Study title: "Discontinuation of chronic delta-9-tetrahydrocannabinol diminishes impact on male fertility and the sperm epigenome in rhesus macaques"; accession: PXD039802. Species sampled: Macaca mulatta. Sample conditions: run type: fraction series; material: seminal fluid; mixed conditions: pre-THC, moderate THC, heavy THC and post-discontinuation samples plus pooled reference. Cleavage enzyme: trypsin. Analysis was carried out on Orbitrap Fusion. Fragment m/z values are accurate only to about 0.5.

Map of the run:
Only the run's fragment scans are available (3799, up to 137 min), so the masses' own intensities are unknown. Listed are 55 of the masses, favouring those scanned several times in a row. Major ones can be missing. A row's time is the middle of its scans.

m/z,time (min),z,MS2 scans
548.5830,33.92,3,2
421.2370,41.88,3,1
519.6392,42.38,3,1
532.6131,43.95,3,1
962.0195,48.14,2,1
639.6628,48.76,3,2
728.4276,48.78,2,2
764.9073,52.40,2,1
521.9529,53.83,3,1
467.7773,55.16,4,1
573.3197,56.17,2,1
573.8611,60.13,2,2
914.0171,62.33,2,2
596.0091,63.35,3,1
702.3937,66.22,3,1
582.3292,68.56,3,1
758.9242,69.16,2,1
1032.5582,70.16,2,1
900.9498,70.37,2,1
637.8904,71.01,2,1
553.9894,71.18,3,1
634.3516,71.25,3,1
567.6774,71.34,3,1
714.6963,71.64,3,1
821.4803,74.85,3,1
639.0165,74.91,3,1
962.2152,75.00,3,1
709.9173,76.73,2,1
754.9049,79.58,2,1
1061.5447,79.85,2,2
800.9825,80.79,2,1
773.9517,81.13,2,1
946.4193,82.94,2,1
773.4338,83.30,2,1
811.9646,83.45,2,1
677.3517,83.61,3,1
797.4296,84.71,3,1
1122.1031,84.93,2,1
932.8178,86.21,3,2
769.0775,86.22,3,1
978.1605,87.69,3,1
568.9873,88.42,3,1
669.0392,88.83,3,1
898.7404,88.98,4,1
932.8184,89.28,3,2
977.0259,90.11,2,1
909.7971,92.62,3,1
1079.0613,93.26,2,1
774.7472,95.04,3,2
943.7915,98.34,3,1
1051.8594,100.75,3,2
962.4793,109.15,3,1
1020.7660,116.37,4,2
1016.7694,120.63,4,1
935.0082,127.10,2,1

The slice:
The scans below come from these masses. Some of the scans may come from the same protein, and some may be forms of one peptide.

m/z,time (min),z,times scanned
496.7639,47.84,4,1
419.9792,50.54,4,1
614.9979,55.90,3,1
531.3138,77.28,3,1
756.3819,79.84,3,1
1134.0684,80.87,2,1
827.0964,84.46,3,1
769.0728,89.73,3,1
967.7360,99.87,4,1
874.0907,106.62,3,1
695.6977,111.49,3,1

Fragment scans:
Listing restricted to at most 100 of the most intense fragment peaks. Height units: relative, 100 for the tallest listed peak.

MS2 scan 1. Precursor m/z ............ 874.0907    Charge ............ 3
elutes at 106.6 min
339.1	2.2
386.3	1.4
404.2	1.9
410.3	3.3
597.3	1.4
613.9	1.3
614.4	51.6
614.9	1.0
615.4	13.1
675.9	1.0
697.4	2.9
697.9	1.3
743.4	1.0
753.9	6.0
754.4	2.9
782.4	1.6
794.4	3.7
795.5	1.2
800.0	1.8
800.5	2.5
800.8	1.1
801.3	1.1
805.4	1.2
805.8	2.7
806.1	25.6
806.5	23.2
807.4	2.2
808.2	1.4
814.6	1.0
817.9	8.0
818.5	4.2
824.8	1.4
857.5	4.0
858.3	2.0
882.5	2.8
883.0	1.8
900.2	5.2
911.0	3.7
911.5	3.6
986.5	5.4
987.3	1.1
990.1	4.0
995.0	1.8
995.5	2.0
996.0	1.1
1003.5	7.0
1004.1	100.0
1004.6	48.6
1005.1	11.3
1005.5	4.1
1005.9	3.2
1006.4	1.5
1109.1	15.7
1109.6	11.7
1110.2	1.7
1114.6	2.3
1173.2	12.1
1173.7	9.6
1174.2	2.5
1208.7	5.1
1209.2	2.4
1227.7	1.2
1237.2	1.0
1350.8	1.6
First choice: [TMTpro]-YLC[Carbamidomethyl]GAHSDGQLQEGWPIQAW (secure, 99%)
Protein: Polymeric immunoglobulin receptor (PIGR, F6WY82)
Ion assignments: y5 at 614.4, b10++ at 697.4, b11++ at 753.9, y6 at 800.5, b12++ at 817.9, y7 at 857.5, y7 isotope at 858.3, b13++ at 882.5, b14++ at 911.0, y8 at 986.5, y8 isotope at 987.3, b15++ at 1004.1, b17++ at 1109.1, y9 at 1114.6, b18++ at 1173.2

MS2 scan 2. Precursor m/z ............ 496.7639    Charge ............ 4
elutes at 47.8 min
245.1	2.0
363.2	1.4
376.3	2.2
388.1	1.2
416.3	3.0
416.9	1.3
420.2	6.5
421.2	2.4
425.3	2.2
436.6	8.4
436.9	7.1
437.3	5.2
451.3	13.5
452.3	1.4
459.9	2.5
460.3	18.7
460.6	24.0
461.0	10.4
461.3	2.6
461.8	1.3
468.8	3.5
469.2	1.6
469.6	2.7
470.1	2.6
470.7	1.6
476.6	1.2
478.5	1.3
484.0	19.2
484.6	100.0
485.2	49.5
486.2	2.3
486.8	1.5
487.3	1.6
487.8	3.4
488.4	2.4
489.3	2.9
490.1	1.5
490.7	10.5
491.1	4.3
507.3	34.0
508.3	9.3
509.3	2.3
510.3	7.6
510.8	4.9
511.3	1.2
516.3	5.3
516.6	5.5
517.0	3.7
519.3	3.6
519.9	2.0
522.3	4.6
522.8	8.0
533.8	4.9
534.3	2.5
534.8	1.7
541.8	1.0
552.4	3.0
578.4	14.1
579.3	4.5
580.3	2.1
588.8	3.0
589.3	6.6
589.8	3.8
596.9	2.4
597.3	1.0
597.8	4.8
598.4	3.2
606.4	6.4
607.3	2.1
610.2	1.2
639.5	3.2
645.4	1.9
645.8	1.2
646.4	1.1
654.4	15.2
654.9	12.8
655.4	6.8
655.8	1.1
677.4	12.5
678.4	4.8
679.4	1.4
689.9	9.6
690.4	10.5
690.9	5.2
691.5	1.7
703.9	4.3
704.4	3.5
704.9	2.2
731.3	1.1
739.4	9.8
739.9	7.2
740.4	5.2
First choice: [TMTpro]-AMAVLQHHDAVSGTSR (secure, 99%)
Protein: Alpha-mannosidase (WDR83OS, F7BW43)
Ion assignments: b1 at 376.3, y4 at 420.2, y4 isotope at 421.2, y12+++ or b9+++ at 436.6, b10+++ at 460.6, y5 or b2 at 507.3, b3 at 578.4, b3 isotope at 579.3, y6 at 606.4, y6 isotope at 607.3, y12++ or b9++ at 654.4, y7 or b4 at 677.4, b10++ at 689.9, y14++ or b11++ at 739.4

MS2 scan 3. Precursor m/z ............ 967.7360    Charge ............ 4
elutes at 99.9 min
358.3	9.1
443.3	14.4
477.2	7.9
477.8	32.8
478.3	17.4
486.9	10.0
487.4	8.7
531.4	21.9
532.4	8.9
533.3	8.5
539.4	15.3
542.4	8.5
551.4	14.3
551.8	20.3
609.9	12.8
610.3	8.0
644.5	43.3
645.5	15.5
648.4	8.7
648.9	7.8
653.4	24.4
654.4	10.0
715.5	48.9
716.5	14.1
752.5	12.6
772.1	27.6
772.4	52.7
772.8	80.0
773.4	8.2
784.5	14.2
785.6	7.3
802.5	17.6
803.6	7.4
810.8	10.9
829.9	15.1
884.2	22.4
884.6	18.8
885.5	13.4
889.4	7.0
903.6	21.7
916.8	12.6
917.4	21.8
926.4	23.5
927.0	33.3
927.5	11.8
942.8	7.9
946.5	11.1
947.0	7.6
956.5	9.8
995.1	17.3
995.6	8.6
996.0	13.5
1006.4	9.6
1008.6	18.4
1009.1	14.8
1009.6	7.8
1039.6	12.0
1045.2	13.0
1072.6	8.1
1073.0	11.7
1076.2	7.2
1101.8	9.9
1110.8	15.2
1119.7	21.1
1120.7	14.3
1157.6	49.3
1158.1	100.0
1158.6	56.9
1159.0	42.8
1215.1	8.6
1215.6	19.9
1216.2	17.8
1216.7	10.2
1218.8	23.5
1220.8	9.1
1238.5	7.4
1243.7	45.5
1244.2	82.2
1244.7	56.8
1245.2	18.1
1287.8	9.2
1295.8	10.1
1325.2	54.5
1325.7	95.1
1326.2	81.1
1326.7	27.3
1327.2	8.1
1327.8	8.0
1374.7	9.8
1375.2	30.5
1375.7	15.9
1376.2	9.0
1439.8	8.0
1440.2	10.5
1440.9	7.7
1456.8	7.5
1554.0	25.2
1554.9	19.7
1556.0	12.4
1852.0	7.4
First choice: [TMTpro]-LLLASTSEVYGDPEVHPQSEDYWGHVNPIGPR at M+1 (probable, 85%)
Protein: UDP-glucuronic acid decarboxylase 1 (UXS1, H9ZDS8)
Ion assignments: b2 at 531.4, b2 isotope at 532.4, y5 at 539.4, b3 at 644.5, b3 isotope at 645.5, y11++ at 648.4, y6 at 653.4, y6 isotope at 654.4, b4 at 715.5, b4 isotope at 716.5, y7 at 752.5, y20+++ at 772.4, b5-H2O at 784.5, b5-H2O isotope at 785.6, b5 at 802.5, b5 isotope at 803.6, y8 at 889.4, b6 at 903.6, y16++ at 926.4, y9 at 946.5, y17++ at 995.1, b16++ at 1008.6, b8-H2O at 1101.8, b8 at 1119.7, b8 isotope at 1120.7, y20++ at 1157.6, y21++ at 1215.1, b9 at 1218.8, y22++ at 1243.7, y11 at 1295.8, y23++ at 1325.2, y24++ at 1374.7, y16 at 1852.0

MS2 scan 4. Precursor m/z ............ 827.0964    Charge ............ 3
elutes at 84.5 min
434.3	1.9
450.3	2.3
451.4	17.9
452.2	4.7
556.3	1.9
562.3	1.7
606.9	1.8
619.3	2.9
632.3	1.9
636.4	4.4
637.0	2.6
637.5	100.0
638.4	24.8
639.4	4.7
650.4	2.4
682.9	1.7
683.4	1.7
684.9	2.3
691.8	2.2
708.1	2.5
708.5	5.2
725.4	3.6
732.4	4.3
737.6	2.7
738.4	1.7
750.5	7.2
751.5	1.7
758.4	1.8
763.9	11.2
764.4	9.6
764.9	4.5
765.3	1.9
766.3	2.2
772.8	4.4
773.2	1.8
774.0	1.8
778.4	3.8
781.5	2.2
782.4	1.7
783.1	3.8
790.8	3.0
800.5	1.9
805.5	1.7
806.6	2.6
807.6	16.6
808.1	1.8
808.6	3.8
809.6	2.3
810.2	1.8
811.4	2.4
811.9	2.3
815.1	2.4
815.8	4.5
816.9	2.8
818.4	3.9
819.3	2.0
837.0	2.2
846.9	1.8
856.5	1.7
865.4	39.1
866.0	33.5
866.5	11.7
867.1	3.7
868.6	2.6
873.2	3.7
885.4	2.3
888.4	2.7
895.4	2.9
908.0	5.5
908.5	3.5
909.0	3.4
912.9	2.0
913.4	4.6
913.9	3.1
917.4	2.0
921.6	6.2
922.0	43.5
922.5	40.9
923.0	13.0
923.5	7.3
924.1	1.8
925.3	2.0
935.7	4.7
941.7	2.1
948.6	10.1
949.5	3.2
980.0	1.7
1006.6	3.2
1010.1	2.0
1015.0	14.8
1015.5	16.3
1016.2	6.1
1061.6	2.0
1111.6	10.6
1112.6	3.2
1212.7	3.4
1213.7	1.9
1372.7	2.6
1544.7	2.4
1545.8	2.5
First choice: [TMTpro]-ESEQGLYTC[Carbamidomethyl]TAQGIWK[TMTpro] (secure, 99%)
Protein: Complement C1r subcomponent (C1R, F7DNJ5)
Ion assignments: y1 at 451.4, y1 isotope at 452.2, y2 at 637.5, y2 isotope at 638.4, b3 at 650.4, y9++ at 684.9, b10++ at 737.6, y3 at 750.5, y3 isotope at 751.5, b11-H2O++ at 763.9, b4 at 778.4, y4 at 807.6, b5-NH3 at 818.4, b5-NH3 isotope at 819.3, b12++ at 837.0, b13++ at 865.4, b14++ at 922.0, y5 at 935.7, b6 at 948.6, b6 isotope at 949.5, b7 at 1111.6, b7 isotope at 1112.6, b8 at 1212.7, b8 isotope at 1213.7, b9 at 1372.7, b11 at 1544.7, b11 isotope at 1545.8

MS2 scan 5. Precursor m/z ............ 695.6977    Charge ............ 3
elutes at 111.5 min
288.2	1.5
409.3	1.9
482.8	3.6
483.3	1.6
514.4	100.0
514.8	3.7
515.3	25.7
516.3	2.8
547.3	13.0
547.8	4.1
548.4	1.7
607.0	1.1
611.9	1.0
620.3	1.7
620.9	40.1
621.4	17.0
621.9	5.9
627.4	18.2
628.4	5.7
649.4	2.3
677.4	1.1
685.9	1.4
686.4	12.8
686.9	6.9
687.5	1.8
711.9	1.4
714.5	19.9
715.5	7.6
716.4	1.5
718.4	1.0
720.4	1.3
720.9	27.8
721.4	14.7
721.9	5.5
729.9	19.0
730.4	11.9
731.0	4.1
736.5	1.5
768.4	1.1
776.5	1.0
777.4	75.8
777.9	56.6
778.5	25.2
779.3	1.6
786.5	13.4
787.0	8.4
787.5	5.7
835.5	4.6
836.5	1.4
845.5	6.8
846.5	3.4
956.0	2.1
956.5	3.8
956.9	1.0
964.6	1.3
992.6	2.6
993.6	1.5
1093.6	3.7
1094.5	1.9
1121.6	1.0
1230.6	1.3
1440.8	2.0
First choice: [TMTpro]-SGSLSVEEFMSLPELR (secure, 99%)
Protein: Protein phosphatase 2B regulatory subunit 2 (EGK_07484, G7NEW5)
Ion assignments: b7++ at 482.8, y4 at 514.4, b8++ at 547.3, b9++ at 620.9, y5 at 627.4, y5 isotope at 628.4, b4 at 649.4, b10++ at 686.4, y6 at 714.5, y6 isotope at 715.5, b11-H2O++ at 720.9, b11++ at 729.9, b5 at 736.5, b12-H2O++ at 777.4, b12++ at 786.5, b6 at 835.5, b6 isotope at 836.5, y7 at 845.5, y7 isotope at 846.5, b15++ at 956.0, b7 at 964.6, y8 at 992.6, y8 isotope at 993.6, b8 at 1093.6, b8 isotope at 1094.5, y9 at 1121.6, b11-H2O at 1440.8

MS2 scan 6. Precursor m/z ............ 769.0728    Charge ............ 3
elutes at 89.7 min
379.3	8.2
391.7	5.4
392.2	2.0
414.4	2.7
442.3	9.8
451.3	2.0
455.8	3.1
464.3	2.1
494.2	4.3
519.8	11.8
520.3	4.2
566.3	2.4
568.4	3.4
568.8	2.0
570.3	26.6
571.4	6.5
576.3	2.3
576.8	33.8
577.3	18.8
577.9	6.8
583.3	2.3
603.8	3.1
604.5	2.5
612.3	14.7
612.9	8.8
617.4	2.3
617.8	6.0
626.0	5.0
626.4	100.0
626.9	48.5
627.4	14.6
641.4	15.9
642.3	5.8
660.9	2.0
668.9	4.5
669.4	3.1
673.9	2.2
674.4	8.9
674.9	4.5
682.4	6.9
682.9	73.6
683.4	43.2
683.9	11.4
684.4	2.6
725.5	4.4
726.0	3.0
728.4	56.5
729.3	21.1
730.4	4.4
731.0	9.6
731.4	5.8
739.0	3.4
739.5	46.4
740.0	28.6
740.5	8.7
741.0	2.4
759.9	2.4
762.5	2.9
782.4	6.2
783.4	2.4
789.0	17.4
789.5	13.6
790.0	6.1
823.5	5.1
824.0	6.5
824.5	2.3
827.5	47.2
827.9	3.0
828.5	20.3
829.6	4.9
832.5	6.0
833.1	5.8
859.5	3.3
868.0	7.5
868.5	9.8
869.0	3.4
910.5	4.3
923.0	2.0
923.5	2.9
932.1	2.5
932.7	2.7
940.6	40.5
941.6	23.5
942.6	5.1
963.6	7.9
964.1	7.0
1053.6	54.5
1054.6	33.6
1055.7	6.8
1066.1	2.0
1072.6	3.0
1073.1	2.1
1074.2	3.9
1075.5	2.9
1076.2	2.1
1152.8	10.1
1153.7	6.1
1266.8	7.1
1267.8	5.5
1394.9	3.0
First choice: unidentified

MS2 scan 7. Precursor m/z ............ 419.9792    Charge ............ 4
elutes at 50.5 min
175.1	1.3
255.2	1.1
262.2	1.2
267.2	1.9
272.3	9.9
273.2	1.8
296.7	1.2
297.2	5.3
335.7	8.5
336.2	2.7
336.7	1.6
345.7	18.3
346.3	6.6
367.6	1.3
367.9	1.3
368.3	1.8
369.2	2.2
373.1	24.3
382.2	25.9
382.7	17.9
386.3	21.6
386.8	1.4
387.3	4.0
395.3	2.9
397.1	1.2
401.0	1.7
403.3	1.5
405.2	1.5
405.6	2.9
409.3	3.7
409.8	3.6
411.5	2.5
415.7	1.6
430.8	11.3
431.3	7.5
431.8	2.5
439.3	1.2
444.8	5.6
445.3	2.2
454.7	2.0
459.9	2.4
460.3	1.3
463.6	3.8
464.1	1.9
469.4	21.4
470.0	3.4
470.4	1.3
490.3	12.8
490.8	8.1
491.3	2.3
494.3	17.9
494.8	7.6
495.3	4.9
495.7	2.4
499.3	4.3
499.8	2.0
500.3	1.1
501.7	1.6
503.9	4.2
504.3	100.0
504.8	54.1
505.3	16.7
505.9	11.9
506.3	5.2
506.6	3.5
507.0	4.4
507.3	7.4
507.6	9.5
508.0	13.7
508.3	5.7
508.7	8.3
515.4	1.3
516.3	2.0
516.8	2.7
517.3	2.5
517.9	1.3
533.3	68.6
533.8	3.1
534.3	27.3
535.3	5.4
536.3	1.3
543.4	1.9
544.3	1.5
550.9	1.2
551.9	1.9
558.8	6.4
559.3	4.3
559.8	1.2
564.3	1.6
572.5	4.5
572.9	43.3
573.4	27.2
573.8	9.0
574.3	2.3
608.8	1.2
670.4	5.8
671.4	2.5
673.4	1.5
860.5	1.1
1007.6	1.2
First choice: [TMTpro]-RNDVAFHFNPR (secure, 99%)
Protein: Galectin (LGALS3, G7MXY8)
Ion assignments: y2 at 272.3, y5++ at 335.7, b3++ at 345.7, y3-NH3 at 369.2, y3 at 386.3, y6++ at 409.3, b5++ at 430.8, y7++ at 444.8, b9+++ at 469.4, y8++ at 494.3, b6++ at 504.3, y4-NH3 at 516.3, y4 at 533.3, b7++ at 572.9, y5 at 670.4, y5 isotope at 671.4

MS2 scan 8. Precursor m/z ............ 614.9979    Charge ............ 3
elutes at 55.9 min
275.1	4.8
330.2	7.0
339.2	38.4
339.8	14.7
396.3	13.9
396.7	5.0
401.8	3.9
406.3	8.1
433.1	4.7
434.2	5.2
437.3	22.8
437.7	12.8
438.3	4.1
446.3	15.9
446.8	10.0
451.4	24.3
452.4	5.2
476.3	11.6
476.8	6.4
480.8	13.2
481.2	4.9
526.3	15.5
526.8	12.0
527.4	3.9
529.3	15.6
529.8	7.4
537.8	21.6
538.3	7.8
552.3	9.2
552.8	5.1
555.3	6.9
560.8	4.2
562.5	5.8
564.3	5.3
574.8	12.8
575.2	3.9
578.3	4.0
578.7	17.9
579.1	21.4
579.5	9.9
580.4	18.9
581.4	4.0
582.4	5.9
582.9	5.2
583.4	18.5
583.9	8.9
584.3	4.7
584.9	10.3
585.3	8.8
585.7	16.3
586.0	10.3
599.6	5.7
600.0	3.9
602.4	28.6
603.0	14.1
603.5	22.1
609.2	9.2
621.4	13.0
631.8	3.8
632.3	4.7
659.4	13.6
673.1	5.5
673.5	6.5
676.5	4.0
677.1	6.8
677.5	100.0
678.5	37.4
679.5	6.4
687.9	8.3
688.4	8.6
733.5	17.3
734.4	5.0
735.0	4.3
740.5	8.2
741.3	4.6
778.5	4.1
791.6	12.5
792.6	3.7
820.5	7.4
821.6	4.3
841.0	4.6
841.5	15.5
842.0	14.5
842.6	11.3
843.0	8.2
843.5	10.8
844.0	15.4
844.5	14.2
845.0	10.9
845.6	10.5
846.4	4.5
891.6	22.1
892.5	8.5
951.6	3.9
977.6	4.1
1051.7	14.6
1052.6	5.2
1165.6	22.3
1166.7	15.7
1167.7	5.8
First choice: [TMTpro]-TPVMSAC[Carbamidomethyl]NPEK[TMTpro] at M+1 (probable, 90%)
Protein: Uncharacterized protein (LOC709999, A0A1D5R6E7)
Ion assignments: y3++ at 339.2, y4++ at 396.3, b1 at 406.3, b6-H2O++ at 437.3, b6++ at 446.3, y1 at 451.4, y1 isotope at 452.4, y5++ at 476.3, b7++ at 526.3, y7++ at 555.3, y2-H2O at 562.5, y2 at 580.4, y2 isotope at 581.4, b8++ at 583.4, b3 at 602.4, b9++ at 631.8, y3-H2O at 659.4, y3 at 677.5, y3 isotope at 678.5, b4 at 733.5, b4 isotope at 734.4, y4 at 791.6, y4 isotope at 792.6, b5 at 820.5, b5 isotope at 821.6, b6 at 891.6, b6 isotope at 892.5, y5 at 951.6, b7 at 1051.7, b7 isotope at 1052.6, b8 at 1165.6, b8 isotope at 1166.7

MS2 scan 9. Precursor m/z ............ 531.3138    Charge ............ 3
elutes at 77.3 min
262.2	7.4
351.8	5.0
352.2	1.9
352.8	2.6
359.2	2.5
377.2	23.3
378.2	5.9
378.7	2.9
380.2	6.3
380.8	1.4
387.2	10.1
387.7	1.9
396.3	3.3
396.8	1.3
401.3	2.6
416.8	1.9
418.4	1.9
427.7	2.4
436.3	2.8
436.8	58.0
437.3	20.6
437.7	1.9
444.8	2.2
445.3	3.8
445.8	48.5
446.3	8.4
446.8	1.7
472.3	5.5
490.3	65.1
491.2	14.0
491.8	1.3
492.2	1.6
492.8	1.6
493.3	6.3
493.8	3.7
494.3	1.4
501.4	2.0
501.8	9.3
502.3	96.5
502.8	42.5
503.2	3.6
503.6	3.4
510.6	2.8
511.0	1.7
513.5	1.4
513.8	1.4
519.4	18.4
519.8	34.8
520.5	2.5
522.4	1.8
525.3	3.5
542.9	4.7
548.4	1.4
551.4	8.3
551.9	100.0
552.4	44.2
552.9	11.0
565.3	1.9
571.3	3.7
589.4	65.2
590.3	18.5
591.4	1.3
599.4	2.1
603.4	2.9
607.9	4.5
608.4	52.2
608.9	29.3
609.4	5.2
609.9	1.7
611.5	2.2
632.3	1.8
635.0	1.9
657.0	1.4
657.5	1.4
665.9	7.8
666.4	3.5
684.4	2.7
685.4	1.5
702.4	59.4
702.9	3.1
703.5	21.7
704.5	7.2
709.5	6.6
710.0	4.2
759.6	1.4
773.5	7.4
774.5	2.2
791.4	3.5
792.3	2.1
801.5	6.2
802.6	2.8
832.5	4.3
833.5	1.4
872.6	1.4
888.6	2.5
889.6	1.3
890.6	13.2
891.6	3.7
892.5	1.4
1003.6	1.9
First choice: [TMTpro]-IGQTSVLVIDSR (secure, 99%)
Protein: Polymeric immunoglobulin receptor (PIGR, F6WY82)
Ion assignments: y2 at 262.2, y6++ at 351.8, y3-H2O at 359.2, y3 at 377.2, y3 isotope at 378.2, y7++ at 401.3, b6-H2O++ at 436.8, y8++ at 444.8, b6++ at 445.8, y4-H2O at 472.3, y4 at 490.3, y4 isotope at 491.2, b7++ at 502.3, b8++ at 551.9, y5 at 589.4, y5 isotope at 590.3, b3 at 603.4, b9++ at 608.4, b10++ at 665.9, y6 at 702.4, b11++ at 709.5, b5-H2O at 773.5, b5 at 791.4, b5 isotope at 792.3, y7 at 801.5, y7 isotope at 802.6, y8 at 888.6, y8 isotope at 889.6, b6 at 890.6, b6 isotope at 891.6

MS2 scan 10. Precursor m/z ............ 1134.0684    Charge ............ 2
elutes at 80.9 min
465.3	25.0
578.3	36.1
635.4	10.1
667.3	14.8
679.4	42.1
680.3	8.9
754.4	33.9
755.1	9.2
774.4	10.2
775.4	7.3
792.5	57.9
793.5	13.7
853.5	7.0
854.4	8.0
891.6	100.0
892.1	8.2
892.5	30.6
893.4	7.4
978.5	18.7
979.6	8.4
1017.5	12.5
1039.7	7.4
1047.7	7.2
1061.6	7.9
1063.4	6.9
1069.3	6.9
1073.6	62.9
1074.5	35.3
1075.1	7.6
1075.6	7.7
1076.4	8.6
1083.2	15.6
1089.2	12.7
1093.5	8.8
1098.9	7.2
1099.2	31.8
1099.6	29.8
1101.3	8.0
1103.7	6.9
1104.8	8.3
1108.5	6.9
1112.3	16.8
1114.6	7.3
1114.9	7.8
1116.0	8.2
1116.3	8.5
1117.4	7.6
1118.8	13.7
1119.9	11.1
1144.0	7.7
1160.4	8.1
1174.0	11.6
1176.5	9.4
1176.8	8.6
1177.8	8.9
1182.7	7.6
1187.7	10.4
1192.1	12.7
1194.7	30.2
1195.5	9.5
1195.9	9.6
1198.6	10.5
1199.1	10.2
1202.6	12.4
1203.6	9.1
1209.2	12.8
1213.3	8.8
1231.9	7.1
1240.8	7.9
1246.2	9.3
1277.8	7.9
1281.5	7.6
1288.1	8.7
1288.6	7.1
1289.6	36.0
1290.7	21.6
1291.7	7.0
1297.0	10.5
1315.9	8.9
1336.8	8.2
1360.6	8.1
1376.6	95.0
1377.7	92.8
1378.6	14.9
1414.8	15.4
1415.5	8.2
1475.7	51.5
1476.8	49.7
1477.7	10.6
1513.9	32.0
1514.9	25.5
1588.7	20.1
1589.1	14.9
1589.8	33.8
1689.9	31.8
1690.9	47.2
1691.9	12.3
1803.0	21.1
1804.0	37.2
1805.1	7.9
First choice: [TMTpro]-C[Carbamidomethyl]ITLVSSEGYVSSNYAGR (secure, 99%)
Protein: Polymeric immunoglobulin receptor (PIGR, F6WY82)
Ion assignments: b1 at 465.3, b2 at 578.3, y6 at 667.3, b3 at 679.4, b3 isotope at 680.3, y7 at 754.4, b4-H2O at 774.4, b4 at 792.5, b4 isotope at 793.5, y8 at 853.5, b5 at 891.6, b6 at 978.5, b6 isotope at 979.6, b7-H2O at 1047.7, y10 at 1073.6, y10 isotope at 1074.5, b8 at 1194.7, b8 isotope at 1195.5, y11 at 1202.6, y11 isotope at 1203.6, y12 at 1289.6, y12 isotope at 1290.7, y13 at 1376.6, y13 isotope at 1377.7, b10 at 1414.8, y14 at 1475.7, y14 isotope at 1476.8, b11 at 1513.9, b11 isotope at 1514.9, y15 at 1588.7, y16 at 1689.9, y17 at 1803.0

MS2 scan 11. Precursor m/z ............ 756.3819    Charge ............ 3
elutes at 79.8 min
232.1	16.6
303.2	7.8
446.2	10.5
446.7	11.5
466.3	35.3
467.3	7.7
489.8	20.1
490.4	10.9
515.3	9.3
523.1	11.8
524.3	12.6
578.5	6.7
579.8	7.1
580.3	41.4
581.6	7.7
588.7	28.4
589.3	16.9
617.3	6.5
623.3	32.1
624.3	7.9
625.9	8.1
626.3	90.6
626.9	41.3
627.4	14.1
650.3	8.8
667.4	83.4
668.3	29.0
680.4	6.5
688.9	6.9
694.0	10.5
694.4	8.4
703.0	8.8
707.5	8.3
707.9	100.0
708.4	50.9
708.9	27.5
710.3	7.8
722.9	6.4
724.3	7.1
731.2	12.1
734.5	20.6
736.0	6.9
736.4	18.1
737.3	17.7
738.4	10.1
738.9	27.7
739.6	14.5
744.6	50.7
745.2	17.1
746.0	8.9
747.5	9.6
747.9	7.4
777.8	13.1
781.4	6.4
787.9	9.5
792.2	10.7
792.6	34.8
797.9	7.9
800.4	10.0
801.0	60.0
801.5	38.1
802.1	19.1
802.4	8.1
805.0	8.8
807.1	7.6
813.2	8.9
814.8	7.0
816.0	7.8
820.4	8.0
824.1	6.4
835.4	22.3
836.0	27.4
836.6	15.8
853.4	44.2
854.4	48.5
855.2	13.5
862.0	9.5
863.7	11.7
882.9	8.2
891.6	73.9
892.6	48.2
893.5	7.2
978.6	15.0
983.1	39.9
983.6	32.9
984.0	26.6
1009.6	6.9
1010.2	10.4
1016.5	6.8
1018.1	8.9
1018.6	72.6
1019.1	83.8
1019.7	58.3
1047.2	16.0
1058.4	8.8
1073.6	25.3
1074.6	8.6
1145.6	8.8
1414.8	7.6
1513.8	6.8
Same neutral mass as scan 10, at another charge. The peaks in common include that scan's b4, b5, b6, b10, b11, y6, y8 and y10.
First choice: [TMTpro]-C[Carbamidomethyl]ITLVSSEGYVSSNYAGR (secure, 99%)
Protein: Polymeric immunoglobulin receptor (PIGR, F6WY82)
Ion assignments: y2 at 232.1, y3 at 303.2, y4 at 466.3, y4 isotope at 467.3, b2 at 578.5, y5 at 580.3, b9-H2O++ at 617.3, b9++ at 626.3, y6-NH3 at 650.3, y6 at 667.4, y6 isotope at 668.3, y13++ at 688.9, b10++ at 707.9, y7-H2O at 736.4, b12-H2O++ at 792.2, b4 at 792.6, b12++ at 801.0, y8-H2O or b13-H2O++ at 835.4, y8 at 853.4, b5 at 891.6, b5 isotope at 892.6, b6 at 978.6, b15++ at 983.1, b16-H2O++ at 1009.6, y9 at 1016.5, b16++ at 1018.6, b17++ at 1047.2, y10 at 1073.6, y10 isotope at 1074.6, b10 at 1414.8, b11 at 1513.8

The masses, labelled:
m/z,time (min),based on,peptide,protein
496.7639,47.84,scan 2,[TMTpro]-AMAVLQHHDAVSGTSR,WDR83OS
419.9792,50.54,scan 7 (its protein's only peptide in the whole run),[TMTpro]-RNDVAFHFNPR,LGALS3 (rests on one peptide)
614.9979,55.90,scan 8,[TMTpro]-TPVMSAC[Carbamidomethyl]NPEK[TMTpro] at M+1,Uncharacterized protein (A0A1D5R6E7)
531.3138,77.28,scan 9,[TMTpro]-IGQTSVLVIDSR,PIGR
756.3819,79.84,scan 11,[TMTpro]-C[Carbamidomethyl]ITLVSSEGYVSSNYAGR,PIGR
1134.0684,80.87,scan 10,[TMTpro]-C[Carbamidomethyl]ITLVSSEGYVSSNYAGR,PIGR
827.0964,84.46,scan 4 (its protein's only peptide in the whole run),[TMTpro]-ESEQGLYTC[Carbamidomethyl]TAQGIWK[TMTpro],C1R (rests on one peptide)
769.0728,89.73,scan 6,no label,-
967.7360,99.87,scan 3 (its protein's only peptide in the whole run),[TMTpro]-LLLASTSEVYGDPEVHPQSEDYWGHVNPIGPR at M+1,UXS1 (rests on one peptide)
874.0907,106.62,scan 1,[TMTpro]-YLC[Carbamidomethyl]GAHSDGQLQEGWPIQAW,PIGR
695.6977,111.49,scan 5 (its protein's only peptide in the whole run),[TMTpro]-SGSLSVEEFMSLPELR,Protein phosphatase 2B regulatory subunit 2 (G7NEW5) (rests on one peptide)

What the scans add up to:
- Scans 1, 9, 10 and 11: 3 peptides of Polymeric immunoglobulin receptor (PIGR, F6WY82). These scans cover residues 64-81, 169-180 and 323-342 of its 764 residues.